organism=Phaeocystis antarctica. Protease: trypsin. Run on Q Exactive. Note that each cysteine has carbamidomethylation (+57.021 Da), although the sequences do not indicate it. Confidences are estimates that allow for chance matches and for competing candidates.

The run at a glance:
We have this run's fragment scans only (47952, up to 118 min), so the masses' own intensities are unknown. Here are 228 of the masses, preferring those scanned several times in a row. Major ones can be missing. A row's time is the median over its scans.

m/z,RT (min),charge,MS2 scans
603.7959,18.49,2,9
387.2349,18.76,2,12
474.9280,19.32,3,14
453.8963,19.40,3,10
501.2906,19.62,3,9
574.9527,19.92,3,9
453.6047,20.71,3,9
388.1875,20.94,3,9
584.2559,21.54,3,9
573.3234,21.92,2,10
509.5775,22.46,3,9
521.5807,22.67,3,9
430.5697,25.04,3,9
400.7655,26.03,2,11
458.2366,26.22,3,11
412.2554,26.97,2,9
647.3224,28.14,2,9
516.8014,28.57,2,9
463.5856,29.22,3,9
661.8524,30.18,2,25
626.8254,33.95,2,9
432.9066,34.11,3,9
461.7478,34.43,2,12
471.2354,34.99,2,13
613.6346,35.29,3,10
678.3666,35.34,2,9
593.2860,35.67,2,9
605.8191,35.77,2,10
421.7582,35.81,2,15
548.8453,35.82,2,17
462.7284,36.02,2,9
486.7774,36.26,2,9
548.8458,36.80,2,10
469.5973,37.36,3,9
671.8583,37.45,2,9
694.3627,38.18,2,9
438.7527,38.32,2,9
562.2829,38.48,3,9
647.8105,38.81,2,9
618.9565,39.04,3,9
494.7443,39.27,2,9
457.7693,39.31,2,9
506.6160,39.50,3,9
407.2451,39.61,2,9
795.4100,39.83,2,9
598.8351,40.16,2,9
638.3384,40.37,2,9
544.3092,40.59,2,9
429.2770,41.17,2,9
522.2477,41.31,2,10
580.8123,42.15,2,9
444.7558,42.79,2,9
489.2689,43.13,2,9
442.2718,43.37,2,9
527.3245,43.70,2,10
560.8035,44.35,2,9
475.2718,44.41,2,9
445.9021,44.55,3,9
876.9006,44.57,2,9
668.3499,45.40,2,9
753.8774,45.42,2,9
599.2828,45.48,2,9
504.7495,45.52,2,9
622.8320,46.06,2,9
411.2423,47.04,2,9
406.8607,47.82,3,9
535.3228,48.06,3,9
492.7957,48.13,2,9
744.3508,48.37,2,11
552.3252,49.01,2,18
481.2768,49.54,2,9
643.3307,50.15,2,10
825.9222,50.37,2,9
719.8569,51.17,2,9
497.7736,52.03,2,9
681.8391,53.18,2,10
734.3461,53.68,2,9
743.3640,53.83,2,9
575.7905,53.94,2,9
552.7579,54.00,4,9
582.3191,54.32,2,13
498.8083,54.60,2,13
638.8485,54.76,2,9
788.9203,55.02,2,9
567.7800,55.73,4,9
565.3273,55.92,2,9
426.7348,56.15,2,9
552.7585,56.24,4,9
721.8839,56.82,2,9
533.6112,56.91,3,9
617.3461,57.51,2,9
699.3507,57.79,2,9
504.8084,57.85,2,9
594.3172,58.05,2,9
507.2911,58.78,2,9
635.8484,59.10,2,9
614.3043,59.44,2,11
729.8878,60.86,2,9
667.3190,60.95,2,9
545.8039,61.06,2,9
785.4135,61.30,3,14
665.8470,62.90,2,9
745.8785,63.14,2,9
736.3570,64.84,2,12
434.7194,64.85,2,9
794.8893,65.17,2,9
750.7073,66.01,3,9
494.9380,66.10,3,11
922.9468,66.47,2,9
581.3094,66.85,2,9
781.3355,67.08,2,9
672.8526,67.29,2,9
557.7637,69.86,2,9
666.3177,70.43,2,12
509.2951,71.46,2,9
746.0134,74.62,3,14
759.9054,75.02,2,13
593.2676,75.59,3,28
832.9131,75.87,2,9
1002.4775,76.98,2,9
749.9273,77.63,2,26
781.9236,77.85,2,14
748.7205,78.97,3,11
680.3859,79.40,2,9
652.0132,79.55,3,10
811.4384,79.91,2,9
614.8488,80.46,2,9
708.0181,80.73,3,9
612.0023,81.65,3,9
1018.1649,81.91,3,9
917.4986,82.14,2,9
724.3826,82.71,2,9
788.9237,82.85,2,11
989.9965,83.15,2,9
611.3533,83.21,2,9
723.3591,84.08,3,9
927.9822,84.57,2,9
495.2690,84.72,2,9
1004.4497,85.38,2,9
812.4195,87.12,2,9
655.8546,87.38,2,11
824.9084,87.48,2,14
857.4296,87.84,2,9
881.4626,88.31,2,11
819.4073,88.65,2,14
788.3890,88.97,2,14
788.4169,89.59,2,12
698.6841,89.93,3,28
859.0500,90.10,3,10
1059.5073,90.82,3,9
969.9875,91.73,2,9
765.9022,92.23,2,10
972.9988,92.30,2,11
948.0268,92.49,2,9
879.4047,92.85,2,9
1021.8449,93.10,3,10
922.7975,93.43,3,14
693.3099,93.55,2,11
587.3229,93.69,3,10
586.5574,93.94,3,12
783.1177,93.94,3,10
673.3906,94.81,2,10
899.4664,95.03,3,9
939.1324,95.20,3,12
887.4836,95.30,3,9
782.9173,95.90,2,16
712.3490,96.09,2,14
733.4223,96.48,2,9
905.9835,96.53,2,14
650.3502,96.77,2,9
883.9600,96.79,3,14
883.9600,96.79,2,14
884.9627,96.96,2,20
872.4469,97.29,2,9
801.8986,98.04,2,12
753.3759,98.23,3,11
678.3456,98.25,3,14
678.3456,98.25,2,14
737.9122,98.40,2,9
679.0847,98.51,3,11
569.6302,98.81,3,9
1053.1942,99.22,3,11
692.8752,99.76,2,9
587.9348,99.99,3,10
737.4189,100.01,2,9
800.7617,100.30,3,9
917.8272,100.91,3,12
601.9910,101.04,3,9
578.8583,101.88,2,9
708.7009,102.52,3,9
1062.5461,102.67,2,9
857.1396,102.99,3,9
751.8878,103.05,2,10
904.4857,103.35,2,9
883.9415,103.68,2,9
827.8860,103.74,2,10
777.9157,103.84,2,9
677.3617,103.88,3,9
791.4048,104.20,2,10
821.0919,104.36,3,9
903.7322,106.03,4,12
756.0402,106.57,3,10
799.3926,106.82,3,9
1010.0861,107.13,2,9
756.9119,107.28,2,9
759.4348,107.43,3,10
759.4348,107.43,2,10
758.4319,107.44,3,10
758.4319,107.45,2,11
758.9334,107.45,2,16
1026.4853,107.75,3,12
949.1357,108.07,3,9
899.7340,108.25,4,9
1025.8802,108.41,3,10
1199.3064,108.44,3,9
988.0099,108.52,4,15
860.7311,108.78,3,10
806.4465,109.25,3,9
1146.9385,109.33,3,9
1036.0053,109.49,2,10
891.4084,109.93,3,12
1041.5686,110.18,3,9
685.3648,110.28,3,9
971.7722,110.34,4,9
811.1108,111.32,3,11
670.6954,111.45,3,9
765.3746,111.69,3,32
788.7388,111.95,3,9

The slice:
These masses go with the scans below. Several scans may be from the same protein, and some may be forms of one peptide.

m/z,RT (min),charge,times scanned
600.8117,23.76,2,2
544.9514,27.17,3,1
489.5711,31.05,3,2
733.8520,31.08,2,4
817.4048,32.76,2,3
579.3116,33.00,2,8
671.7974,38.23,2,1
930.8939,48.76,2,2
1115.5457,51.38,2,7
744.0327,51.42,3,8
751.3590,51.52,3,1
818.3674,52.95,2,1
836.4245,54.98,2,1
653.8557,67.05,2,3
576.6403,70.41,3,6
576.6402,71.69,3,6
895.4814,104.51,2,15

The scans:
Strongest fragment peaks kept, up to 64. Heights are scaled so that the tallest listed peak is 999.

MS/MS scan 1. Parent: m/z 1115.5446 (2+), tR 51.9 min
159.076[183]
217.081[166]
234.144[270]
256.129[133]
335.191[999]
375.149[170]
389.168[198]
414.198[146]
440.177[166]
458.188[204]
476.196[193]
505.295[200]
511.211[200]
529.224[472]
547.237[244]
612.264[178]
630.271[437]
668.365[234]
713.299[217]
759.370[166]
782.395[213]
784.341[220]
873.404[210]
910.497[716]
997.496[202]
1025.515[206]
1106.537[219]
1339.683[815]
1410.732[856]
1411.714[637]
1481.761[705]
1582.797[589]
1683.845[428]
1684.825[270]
Peptide matches:
* SATDTATTAASNLDKNYGITSK [0.99]
Protein: Uncharacterized protein (PANT1444_LOCUS11665, A0A7S0HK19)
Assigned peaks:
mz,ion
335.19,y3
1410.73,y13
1339.68,y12
910.50,y8
1481.76,y14
1582.80,y15
529.22,b6-H2O
630.27,b7-H2O
1683.85,y16
234.14,y2
547.24,b6
668.37,y6
1106.54,precursor-H2O^2
782.40,y7
873.40,b10-H2O
1025.52,y9
458.19,b5-H2O
505.30,y5
389.17,internal ATDT
476.20,b5
159.08,b2
375.15,b4
217.08,internal TD

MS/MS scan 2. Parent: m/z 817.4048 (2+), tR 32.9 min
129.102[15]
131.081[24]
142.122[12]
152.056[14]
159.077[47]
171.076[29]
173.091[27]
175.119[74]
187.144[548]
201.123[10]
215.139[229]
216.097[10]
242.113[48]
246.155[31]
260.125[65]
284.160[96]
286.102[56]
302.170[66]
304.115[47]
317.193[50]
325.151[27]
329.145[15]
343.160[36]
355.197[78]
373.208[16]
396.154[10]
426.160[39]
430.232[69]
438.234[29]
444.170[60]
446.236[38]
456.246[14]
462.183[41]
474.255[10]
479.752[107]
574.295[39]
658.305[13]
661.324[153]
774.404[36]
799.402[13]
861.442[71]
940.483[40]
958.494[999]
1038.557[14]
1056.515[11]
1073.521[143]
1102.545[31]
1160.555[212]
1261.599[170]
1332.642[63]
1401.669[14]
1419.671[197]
Peptide matches:
* TISATSDPSLSQEAAR [0.99]
Protein: Uncharacterized protein (PANT1444_LOCUS20077, A0A7S0I3B6)
Assigned peaks:
mz,ion
958.49,y9
187.14,a2
215.14,b2
1160.56,y11
1419.67,y14
1261.60,y12
661.32,y6
1073.52,y10
479.75,y9^2
284.16,b3-H2O
355.20,b4-H2O
175.12,y1
861.44,y8
302.17,b3
260.13,internal SAT
1332.64,y13
286.10,internal TSD-H2O
317.19,y3
242.11,internal SAT-H2O
159.08,internal SA
304.12,internal TSD
940.48,y9-H2O
574.30,y5
446.24,y4
774.40,y7
246.16,y2
173.09,internal AT
131.08,internal SA-CO
373.21,b4
329.15,internal QEA
456.25,b5-H2O
1401.67,y14-H2O
658.31,b7-H2O
474.26,b5
201.12,internal IS
216.10,internal SQ

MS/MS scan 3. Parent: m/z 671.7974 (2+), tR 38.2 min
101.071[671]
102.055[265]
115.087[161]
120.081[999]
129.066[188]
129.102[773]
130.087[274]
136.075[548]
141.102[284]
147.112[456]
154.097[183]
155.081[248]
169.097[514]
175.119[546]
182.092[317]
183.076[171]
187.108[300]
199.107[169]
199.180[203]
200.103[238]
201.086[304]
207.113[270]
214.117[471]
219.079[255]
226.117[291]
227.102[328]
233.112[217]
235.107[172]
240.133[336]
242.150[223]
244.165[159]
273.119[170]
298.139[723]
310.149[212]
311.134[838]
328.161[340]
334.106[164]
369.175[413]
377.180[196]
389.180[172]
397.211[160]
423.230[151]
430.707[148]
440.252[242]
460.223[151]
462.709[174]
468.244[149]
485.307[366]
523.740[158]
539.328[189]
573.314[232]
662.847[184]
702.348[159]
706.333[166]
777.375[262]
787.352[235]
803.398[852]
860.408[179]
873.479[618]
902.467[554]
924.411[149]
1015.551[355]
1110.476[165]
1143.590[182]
Peptide matches:
* FSEKDVAM[Oxidation]ADVD [0.90]
Protein: KOW domain-containing protein (PANT1444_LOCUS5084, A0A7S0HHD8)
Assigned peaks:
mz,ion
120.08,imm. F
207.11,a2
102.06,imm. E
777.38,b7
233.11,y2
860.41,b8-CH4SO
462.71,b8^2
235.11,b2
706.33,b6
1110.48,b10
924.41,b8
Probably mixed in: QAQLVTEINNGR [z=2] - y1 175.12, b2 200.10, b3 328.16, y4 460.22, y6 702.35, y7 803.40, y8 902.47, y9 1015.55

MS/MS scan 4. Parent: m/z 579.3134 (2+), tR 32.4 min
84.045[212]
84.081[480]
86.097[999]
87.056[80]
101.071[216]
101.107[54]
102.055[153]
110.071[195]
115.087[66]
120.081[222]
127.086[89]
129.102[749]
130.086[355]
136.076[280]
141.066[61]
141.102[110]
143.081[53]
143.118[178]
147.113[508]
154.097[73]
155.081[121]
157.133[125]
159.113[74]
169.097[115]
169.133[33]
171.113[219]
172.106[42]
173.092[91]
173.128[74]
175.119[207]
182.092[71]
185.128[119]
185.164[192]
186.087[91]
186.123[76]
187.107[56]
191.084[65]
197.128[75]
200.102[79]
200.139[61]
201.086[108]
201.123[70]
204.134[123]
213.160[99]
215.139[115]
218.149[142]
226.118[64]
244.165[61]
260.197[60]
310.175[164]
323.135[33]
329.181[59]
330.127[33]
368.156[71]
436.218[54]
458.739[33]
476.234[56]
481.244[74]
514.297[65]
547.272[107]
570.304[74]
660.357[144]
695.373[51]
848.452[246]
Peptide matches:
* QAANIIAEEAK [0.99]
Protein: Small ribosomal subunit protein uS2c (rps2, G9FIC8)
Assigned peaks:
mz,ion
86.10,imm. L/I
129.10,y1-H2O
147.11,y1
84.08,imm. K-NH3
130.09,y1-NH3
101.07,a1
84.05,imm. E-H2O
102.06,imm. E
660.36,y6
218.15,y2
547.27,y5
87.06,imm. N
200.10,b2
481.24,b5-NH3
570.30,precursor-H2O^2
182.09,b2-H2O
368.16,b4-NH3
201.12,y2-NH3
200.14,y2-H2O
329.18,y3-H2O
476.23,y4
101.11,imm. K
172.11,a2
330.13,internal AEE

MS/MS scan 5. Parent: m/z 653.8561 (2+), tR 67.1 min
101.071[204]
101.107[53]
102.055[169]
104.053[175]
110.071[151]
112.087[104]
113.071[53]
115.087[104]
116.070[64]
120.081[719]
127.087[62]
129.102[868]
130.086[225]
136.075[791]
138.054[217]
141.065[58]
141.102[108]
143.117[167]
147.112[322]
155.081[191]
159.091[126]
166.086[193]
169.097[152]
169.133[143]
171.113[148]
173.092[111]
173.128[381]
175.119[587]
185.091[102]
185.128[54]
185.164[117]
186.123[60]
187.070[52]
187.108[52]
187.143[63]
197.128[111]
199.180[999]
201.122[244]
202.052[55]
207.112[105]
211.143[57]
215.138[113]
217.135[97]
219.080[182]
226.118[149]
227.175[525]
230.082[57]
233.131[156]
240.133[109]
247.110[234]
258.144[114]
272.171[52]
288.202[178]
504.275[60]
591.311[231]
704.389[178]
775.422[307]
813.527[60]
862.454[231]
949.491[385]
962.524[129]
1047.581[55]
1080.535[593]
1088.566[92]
Peptide matches:
* IIMSSALSSELR [0.99]
Protein: KOW domain-containing protein (PANT1444_LOCUS5084, A0A7S0HHD8)
Assigned peaks:
mz,ion
199.18,a2
1080.54,y10
175.12,y1
227.18,b2
949.49,y9
775.42,y7
862.45,y8
591.31,y5
288.20,y2
704.39,y6
104.05,imm. M
102.06,imm. E
112.09,imm. R-NH3
504.28,y4

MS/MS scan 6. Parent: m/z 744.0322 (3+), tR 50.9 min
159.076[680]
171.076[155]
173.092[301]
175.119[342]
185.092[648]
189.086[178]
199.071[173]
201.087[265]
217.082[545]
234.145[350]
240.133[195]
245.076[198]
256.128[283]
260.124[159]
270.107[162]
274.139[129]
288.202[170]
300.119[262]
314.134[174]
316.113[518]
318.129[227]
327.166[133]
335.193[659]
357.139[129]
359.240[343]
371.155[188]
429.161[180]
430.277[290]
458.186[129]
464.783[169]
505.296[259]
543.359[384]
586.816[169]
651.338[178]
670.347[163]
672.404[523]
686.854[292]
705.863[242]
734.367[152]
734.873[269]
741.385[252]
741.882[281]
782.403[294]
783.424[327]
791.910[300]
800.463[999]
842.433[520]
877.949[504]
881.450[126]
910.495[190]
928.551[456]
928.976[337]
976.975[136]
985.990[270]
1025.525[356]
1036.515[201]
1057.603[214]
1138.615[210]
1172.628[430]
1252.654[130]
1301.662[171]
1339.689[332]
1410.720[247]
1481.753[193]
The same neutral mass as scan 1, at another charge. Shared peaks include that scan's y3, y5, y7, y8, y9, y12, y13 and y14.
Peptide matches:
* SATDTATTAASNLDKNYGITSK [0.99]
Protein: Uncharacterized protein (PANT1444_LOCUS11665, A0A7S0HK19)
Assigned peaks:
mz,ion
159.08,b2
335.19,y3
842.43,y16^2
877.95,y17^2
1025.53,y9
234.15,y2
1339.69,y12
791.91,y15^2
782.40,y7
256.13,internal TAT-H2O
741.88,y14^2 M+1
985.99,y19^2
300.12,internal TDT-H2O
505.30,y5
741.39,y14^2
1410.72,y13
705.86,y13^2
318.13,internal TDT
1138.62,y10
1036.52,y20^2
1481.75,y14
910.50,y8
651.34,y6-NH3
670.35,y12^2
260.12,b3
976.98,y19-H2O^2
1252.65,y11
274.14,internal TAT
357.14,b4-H2O
458.19,b5-H2O

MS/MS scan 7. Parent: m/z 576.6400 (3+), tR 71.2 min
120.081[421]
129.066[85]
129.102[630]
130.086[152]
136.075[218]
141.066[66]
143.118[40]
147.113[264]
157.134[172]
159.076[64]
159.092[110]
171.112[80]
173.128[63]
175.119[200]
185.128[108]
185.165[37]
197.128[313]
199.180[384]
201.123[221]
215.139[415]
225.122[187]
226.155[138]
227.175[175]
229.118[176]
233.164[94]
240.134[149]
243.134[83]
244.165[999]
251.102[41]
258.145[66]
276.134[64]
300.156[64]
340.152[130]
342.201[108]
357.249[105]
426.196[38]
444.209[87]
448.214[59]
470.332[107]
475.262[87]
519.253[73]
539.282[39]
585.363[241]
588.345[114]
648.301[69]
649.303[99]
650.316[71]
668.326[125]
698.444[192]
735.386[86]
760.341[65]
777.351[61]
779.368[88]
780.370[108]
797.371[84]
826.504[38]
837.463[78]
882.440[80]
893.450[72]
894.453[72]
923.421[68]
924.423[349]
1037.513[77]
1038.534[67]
Peptide matches:
* ELDAKEESGALDLLPK [0.99]
Protein: Small ribosomal subunit protein uS2c (rps2, G9FIC8)
Assigned peaks:
mz,ion
244.17,y2
129.10,y1-H2O
215.14,a2
147.11,y1
585.36,y5
698.44,y6
225.12,b2-H2O
130.09,y1-NH3
226.16,y2-H2O
340.15,b3-H2O
668.33,b6-H2O
342.20,internal LDL
470.33,y4
357.25,y3
444.21,internal DAKE
797.37,b7-H2O
243.13,b2
300.16,internal LDA
539.28,b5-H2O
826.50,y8

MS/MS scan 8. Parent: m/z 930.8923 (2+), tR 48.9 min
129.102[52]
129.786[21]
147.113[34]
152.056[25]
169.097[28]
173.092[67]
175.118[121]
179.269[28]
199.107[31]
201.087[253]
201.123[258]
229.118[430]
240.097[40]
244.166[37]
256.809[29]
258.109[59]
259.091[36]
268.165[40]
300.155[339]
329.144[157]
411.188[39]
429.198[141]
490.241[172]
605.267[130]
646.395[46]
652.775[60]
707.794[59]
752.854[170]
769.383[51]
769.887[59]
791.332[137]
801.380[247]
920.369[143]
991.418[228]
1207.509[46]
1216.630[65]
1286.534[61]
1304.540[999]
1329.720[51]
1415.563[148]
Peptide matches:
* DLAEQPTDAEADDWER [0.90]
Protein: Uncharacterized protein (PANT1444_LOCUS21898, A0A7S0I6E4)
Assigned peaks:
mz,ion
1304.54,y11
229.12,b2
300.16,b3
201.12,a2
201.09,internal AE
991.42,y8
490.24,y3
329.14,internal AEQ
1415.56,y12-NH3
920.37,y7
429.20,b4
791.33,y6
605.27,y4
175.12,y1
173.09,internal AE-CO
1286.53,y11-H2O
652.78,y11^2
258.11,internal EQ
707.79,y12-H2O^2
240.10,internal EQ-H2O
411.19,b4-H2O
199.11,internal PT

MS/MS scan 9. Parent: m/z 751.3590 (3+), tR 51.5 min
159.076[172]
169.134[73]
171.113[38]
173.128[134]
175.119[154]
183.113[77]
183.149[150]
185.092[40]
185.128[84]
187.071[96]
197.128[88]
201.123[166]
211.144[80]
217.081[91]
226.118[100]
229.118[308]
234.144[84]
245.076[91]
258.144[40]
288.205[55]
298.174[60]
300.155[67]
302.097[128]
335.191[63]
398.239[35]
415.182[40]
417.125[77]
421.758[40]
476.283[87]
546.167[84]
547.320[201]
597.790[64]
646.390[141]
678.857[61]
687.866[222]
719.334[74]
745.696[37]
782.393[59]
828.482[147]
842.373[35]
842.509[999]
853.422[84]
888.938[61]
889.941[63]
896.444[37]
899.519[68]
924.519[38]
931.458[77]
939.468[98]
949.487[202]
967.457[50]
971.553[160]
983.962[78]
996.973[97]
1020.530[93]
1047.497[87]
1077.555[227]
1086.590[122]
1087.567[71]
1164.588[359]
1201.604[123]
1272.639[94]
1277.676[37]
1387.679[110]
Peptide matches:
* SATDTATTAASNLDKNYGITSK with a sodium ion in place of a proton (+21.982 Da); the site is not settled [0.40]
Protein: Uncharacterized protein (PANT1444_LOCUS11665, A0A7S0HK19), if the peptide is right
Assigned peaks:
mz,ion
159.08,b2
939.47,y18^2
996.97,y19^2
1047.50,y9
853.42,y16^2
234.14,y2
335.19,y3
888.94,y17^2
782.39,y7

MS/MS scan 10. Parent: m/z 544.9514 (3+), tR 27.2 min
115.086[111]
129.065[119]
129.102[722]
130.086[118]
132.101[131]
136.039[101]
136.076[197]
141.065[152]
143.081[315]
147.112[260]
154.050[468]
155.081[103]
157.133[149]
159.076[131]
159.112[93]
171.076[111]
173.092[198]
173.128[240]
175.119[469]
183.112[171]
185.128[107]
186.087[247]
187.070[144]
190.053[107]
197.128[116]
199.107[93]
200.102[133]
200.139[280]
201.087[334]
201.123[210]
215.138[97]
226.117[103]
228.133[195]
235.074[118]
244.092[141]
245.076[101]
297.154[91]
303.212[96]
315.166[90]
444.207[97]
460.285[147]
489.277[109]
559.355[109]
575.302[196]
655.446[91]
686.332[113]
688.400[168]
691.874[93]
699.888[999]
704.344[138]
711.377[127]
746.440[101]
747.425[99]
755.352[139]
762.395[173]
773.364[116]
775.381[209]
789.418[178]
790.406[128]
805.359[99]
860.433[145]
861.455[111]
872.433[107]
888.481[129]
Peptide matches:
* SM[Oxidation]PVRKDDEVSVVR [0.90]
Protein: KOW domain-containing protein (PANT1444_LOCUS5084, A0A7S0HHD8)
Assigned peaks:
mz,ion
699.89,y12^2
175.12,y1
688.40,y6
460.29,y4
235.07,b2
171.08,b2-CH4SO
559.36,y5

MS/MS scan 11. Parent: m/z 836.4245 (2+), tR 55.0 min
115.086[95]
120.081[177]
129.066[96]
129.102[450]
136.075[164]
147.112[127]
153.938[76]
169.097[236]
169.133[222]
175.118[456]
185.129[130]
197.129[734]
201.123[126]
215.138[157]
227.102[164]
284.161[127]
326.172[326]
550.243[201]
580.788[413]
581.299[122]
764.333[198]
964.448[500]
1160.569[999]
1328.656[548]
Peptide matches:
* LTEPAPVSIVDCSQR [0.99]
Protein: Hexosyltransferase (PANT1444_LOCUS21374, A0A7S0I5Q5)
Assigned peaks:
mz,ion
1160.57,y10
197.13,b2-H2O
1328.66,y12
964.45,y8
175.12,y1
580.79,y10^2
326.17,b3-H2O
169.10,internal PA
550.24,y4
764.33,y6
227.10,internal EP
215.14,b2
284.16,internal PVS
201.12,internal SI

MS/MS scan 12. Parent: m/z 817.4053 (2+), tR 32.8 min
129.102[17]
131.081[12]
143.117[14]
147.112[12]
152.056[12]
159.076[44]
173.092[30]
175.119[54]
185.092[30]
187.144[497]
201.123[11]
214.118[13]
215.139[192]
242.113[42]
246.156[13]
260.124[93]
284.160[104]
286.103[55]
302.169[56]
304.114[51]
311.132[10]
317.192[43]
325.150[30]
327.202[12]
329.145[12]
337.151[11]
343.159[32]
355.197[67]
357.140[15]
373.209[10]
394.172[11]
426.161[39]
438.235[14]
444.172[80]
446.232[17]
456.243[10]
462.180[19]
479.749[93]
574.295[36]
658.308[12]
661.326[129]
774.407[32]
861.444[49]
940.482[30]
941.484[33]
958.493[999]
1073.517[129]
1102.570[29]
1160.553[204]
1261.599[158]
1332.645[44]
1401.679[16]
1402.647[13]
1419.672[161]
The same precursor as scan 2 and at about the same time. The peaks in common include scan 2's y8, y9, y9^2, y10, y11, y12, y13 and y14.
Peptide matches:
* TISATSDPSLSQEAAR [0.99]
Protein: Uncharacterized protein (PANT1444_LOCUS20077, A0A7S0I3B6)
Assigned peaks:
mz,ion
958.49,y9
187.14,a2
1160.55,y11
215.14,b2
1419.67,y14
1261.60,y12
1073.52,y10
661.33,y6
284.16,b3-H2O
260.12,internal SAT
479.75,y9^2
355.20,b4-H2O
302.17,b3
286.10,internal TSD-H2O
175.12,y1
304.11,internal TSD
861.44,y8
159.08,internal SA
1332.65,y13
317.19,y3
242.11,internal SAT-H2O
574.30,y5
941.48,y9-H2O M+1
774.41,y7
940.48,y9-H2O
185.09,internal PS
173.09,internal AT
446.23,y4
1401.68,y14-H2O
246.16,y2
1402.65,y14-NH3
329.15,internal QEA
658.31,b7-H2O
131.08,internal SA-CO
201.12,internal IS
311.13,internal QEA-H2O
456.24,b5-H2O
373.21,b4

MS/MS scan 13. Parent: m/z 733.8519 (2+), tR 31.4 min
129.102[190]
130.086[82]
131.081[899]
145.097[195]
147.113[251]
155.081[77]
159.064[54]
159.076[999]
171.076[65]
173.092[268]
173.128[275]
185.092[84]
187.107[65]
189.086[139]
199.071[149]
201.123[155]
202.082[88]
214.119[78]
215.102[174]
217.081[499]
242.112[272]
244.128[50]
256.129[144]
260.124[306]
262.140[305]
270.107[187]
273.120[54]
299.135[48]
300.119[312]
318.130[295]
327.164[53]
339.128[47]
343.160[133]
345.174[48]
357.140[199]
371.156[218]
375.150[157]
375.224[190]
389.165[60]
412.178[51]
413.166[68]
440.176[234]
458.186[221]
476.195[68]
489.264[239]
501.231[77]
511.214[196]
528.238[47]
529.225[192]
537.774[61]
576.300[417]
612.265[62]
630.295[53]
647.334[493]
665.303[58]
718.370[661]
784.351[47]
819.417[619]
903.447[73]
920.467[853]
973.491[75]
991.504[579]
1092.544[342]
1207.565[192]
Against scan 1, the neutral mass is about 763.39 Da lighter. Recurring here: scan 1's b2, b4 and b5. Moved by the same mass: scan 1's y8 to 147.11 (y1 here), y12 to 576.30 (y5 here), y13 to 647.33 (y6 here), y14 to 718.37 (y7 here), y15 to 819.42 (y8 here).
Peptide matches:
* SATDTATTAASNLDK [0.99]
Protein: Uncharacterized protein (PANT1444_LOCUS11665, A0A7S0HK19)
Assigned peaks:
mz,ion
159.08,b2
131.08,a2
920.47,y9
718.37,y7
819.42,y8
991.50,y10
217.08,internal TD
647.33,y6
576.30,y5
1092.54,y11
300.12,internal TDT-H2O
260.12,b3
262.14,y2
318.13,internal TDT
242.11,b3-H2O
173.09,internal AT
147.11,y1
489.26,y4
458.19,b5-H2O
357.14,b4-H2O
145.10,internal AT-CO
1207.57,y12
529.23,b6-H2O
375.22,y3
129.10,y1-H2O
375.15,b4
199.07,internal TD-H2O
189.09,internal TD-CO
343.16,internal NLD
202.08,internal SN
130.09,y1-NH3
155.08,internal AT-H2O
973.49,y10-H2O
903.45,y9-NH3
476.20,b5
537.77,y11-H2O^2
389.17,internal ATDT
273.12,internal ASN
244.13,y2-H2O
345.17,internal ATTA

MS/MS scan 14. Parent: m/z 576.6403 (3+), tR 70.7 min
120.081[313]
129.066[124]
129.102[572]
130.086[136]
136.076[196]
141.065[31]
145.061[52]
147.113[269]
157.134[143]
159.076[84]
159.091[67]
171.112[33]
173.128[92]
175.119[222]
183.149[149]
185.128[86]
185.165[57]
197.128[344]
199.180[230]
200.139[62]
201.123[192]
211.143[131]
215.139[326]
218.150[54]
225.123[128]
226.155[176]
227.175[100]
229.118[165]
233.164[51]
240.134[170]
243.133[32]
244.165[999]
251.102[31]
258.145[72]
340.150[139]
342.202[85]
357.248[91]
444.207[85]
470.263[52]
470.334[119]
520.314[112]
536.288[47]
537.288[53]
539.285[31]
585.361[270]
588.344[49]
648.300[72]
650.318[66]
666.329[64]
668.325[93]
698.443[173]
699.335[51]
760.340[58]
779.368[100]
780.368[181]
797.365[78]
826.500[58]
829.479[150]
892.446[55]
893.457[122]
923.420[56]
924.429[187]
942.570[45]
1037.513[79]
The same precursor as scan 7. The peaks in common include that scan's b2, y1, y2, y3, y4, y5, y6 and y8.
Peptide matches:
* ELDAKEESGALDLLPK [0.99]
Protein: Small ribosomal subunit protein uS2c (rps2, G9FIC8)
Assigned peaks:
mz,ion
244.17,y2
129.10,y1-H2O
215.14,a2
585.36,y5
147.11,y1
226.16,y2-H2O
698.44,y6
340.15,b3-H2O
130.09,y1-NH3
225.12,b2-H2O
470.33,y4
668.33,b6-H2O
357.25,y3
342.20,internal LDL
444.21,internal DAKE
797.37,b7-H2O
826.50,y8
243.13,b2
539.29,b5-H2O

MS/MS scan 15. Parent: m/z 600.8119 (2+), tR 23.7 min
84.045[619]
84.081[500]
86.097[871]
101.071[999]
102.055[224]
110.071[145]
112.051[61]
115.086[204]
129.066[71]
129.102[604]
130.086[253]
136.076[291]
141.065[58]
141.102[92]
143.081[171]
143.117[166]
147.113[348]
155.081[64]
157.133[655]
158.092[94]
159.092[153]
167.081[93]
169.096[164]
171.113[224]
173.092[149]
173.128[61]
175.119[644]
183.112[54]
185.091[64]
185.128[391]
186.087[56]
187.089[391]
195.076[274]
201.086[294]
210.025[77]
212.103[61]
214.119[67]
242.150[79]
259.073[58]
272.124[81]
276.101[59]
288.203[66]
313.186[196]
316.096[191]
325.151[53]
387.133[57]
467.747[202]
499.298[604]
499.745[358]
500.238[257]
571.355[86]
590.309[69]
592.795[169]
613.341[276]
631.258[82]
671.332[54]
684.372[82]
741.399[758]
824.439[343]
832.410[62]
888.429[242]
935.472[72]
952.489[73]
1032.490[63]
Peptide matches:
* ALQM[Oxidation]GANPNIR [0.99]
Protein: Uncharacterized protein (PANT1444_LOCUS7635, A0A7S0EGB2)
Assigned peaks:
mz,ion
101.07,imm. Q
86.10,imm. L/I
741.40,y7
157.13,a2
175.12,y1
84.05,imm. Q-NH3
499.30,y4
185.13,b2
824.44,y8-CH4SO
613.34,y5
500.24,y9-NH3^2
888.43,y8
313.19,b3
158.09,y1-NH3
684.37,y6
952.49,y9-CH4SO
288.20,y2
276.10,internal M[Oxidation]GA

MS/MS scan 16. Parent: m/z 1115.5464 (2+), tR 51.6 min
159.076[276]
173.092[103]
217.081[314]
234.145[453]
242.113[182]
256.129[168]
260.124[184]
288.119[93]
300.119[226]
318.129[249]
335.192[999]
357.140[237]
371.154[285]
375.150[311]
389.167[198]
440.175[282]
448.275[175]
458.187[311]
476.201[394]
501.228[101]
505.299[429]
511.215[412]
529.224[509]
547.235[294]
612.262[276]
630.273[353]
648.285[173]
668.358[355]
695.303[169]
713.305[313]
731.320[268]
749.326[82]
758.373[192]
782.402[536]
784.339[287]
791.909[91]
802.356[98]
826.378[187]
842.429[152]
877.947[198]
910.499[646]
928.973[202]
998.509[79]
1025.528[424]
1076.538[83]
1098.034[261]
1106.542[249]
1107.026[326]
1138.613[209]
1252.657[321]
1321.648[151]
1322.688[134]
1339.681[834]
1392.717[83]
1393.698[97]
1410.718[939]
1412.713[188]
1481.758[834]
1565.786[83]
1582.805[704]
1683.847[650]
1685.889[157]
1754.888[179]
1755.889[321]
Same neutral mass as scan 6, at another charge. Shared peaks include scan 6's y10, y11, y12, y13, y14, y15^2, y16^2 and y17^2.
Peptide matches:
* SATDTATTAASNLDKNYGITSK [0.99]
Protein: Uncharacterized protein (PANT1444_LOCUS11665, A0A7S0HK19)
Assigned peaks:
mz,ion
335.19,y3
1410.72,y13
1481.76,y14
1339.68,y12
1582.81,y15
1683.85,y16
910.50,y8
782.40,y7
529.22,b6-H2O
234.15,y2
505.30,y5
1025.53,y9
476.20,b5
668.36,y6
630.27,b7-H2O
1107.03,precursor-NH3^2
1252.66,y11
1755.89,y17 M+1
217.08,internal TD
375.15,b4
458.19,b5-H2O
547.24,b6
159.08,b2
731.32,b8-H2O
1106.54,precursor-H2O^2
318.13,internal TDT
357.14,b4-H2O
300.12,internal TDT-H2O
1138.61,y10
389.17,internal ATDT
877.95,y17^2
260.12,b3
242.11,b3-H2O
1754.89,y17
448.28,y4
648.29,b7
842.43,y16^2
173.09,internal AT
802.36,b9-H2O
1393.70,y13-NH3
288.12,internal ATD
791.91,y15^2
1392.72,y13-H2O
1565.79,y15-NH3
749.33,b8

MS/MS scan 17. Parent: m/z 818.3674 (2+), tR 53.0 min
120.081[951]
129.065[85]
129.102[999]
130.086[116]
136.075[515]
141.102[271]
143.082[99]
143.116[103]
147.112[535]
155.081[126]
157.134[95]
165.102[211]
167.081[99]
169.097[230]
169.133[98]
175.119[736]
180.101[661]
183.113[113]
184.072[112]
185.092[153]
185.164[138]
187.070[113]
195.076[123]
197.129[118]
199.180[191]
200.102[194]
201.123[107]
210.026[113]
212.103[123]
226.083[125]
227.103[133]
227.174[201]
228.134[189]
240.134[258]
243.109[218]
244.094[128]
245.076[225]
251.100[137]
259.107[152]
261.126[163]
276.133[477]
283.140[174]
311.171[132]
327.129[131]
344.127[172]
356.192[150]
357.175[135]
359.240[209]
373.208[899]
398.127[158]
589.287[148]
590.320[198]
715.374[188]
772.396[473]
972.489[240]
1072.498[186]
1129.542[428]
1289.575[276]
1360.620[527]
Peptide matches:
* FQACGGGWGGPSDAIR [0.99]
Protein: Hexosyltransferase (PANT1444_LOCUS21374, A0A7S0I5Q5)
Assigned peaks:
mz,ion
120.08,imm. F
175.12,y1
1360.62,y14
276.13,b2
772.40,y8
1129.54,y12
1289.58,y13
359.24,y3
715.37,y7
259.11,b2-NH3
212.10,internal GGP

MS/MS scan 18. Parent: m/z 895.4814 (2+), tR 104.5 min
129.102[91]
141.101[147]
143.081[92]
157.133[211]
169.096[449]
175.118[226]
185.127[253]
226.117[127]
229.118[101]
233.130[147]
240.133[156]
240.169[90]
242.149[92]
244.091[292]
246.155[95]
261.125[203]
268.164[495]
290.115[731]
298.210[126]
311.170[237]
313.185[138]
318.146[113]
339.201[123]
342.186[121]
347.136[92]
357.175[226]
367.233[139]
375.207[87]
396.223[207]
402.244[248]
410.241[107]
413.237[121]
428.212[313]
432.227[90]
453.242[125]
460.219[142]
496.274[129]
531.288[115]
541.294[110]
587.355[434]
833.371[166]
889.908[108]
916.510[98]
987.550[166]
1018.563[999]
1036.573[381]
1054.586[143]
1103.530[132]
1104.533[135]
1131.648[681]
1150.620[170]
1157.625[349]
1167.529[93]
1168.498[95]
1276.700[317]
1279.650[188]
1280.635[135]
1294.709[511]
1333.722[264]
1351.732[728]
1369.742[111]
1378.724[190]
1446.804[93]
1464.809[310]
Peptide matches: none found

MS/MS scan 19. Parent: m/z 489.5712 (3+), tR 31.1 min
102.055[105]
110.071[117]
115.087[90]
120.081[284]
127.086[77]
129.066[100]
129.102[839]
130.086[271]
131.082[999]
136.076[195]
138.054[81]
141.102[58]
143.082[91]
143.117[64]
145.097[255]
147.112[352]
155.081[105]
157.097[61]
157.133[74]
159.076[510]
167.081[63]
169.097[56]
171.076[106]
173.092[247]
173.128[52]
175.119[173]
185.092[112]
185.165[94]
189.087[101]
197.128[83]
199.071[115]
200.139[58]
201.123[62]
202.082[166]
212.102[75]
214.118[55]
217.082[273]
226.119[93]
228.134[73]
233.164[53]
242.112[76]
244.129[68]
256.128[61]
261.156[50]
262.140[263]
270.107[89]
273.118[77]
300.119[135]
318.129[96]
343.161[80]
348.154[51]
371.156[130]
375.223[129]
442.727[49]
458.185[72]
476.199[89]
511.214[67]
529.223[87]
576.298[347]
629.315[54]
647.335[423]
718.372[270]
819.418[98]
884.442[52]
Same neutral mass as scan 13, in a different charge state and at about the same time. Shared peaks include that scan's b5, y1, y2, y3, y5, y6, y7 and y8.
Peptide matches:
* SATDTATTAASNLDK [0.99]
Protein: Uncharacterized protein (PANT1444_LOCUS11665, A0A7S0HK19)
Assigned peaks:
mz,ion
131.08,a2
129.10,y1-H2O
159.08,b2
647.34,y6
147.11,y1
576.30,y5
217.08,internal TD
130.09,y1-NH3
718.37,y7
262.14,y2
145.10,internal AT-CO
173.09,internal AT
202.08,internal SN
300.12,internal TDT-H2O
375.22,y3
199.07,internal TD-H2O
155.08,internal AT-H2O
189.09,internal TD-CO
819.42,y8
318.13,internal TDT
143.08,internal AA
115.09,internal AA-CO
476.20,b5
529.22,b6-H2O
343.16,internal NLD
273.12,internal ASN
242.11,b3-H2O
228.13,internal NL
458.19,b5-H2O
244.13,y2-H2O
200.14,internal NL-CO

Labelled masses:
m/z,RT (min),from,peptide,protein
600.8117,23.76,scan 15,ALQM[Oxidation]GANPNIR,Uncharacterized protein (A0A7S0EGB2)
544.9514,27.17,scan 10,SM[Oxidation]PVRKDDEVSVVR,KOW domain-containing protein (A0A7S0HHD8)
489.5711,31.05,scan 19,SATDTATTAASNLDK,Uncharacterized protein (A0A7S0HK19)
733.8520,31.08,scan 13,SATDTATTAASNLDK,Uncharacterized protein (A0A7S0HK19)
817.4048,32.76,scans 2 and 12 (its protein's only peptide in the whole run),TISATSDPSLSQEAAR,Uncharacterized protein (A0A7S0I3B6) (rests on one peptide)
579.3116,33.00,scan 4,QAANIIAEEAK,rps2
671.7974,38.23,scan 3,FSEKDVAM[Oxidation]ADVD,KOW domain-containing protein (A0A7S0HHD8)
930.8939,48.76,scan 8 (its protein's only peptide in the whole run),DLAEQPTDAEADDWER,Uncharacterized protein (A0A7S0I6E4) (rests on one peptide)
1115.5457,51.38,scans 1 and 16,SATDTATTAASNLDKNYGITSK,Uncharacterized protein (A0A7S0HK19)
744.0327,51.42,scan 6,SATDTATTAASNLDKNYGITSK,Uncharacterized protein (A0A7S0HK19)
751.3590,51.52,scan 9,"SATDTATTAASNLDKNYGITSK and a sodium ion in place of a proton (+21.982 Da), position not fixed by the fragments (only a guess)","Uncharacterized protein (A0A7S0HK19), if the peptide is right"
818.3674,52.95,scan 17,FQACGGGWGGPSDAIR,Hexosyltransferase (A0A7S0I5Q5)
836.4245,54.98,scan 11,LTEPAPVSIVDCSQR,Hexosyltransferase (A0A7S0I5Q5)
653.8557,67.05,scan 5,IIMSSALSSELR,KOW domain-containing protein (A0A7S0HHD8)
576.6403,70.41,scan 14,ELDAKEESGALDLLPK,rps2
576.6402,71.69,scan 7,ELDAKEESGALDLLPK,rps2
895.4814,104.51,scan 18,unknown,-

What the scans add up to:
- Scans 1, 6, 13, 16 and 19: 2 peptides of Uncharacterized protein (PANT1444_LOCUS11665, A0A7S0HK19). These scans cover residues 131-152 of its 190 residues. Scan 9 may belong here too.
- Scans 3, 5 and 10: 3 peptides of KOW domain-containing protein (PANT1444_LOCUS5084, A0A7S0HHD8). These scans cover residues 48-59, 66-79 and 154-165 of its 165 residues.
- Scans 4, 7 and 14: 2 peptides of Small ribosomal subunit protein uS2c (rps2, G9FIC8). These scans cover residues 75-85 and 116-131 of its 229 residues.
- Scans 11 and 17: 2 peptides of Hexosyltransferase (PANT1444_LOCUS21374, A0A7S0I5Q5). These scans cover residues 253-268 and 414-428 of its 452 residues.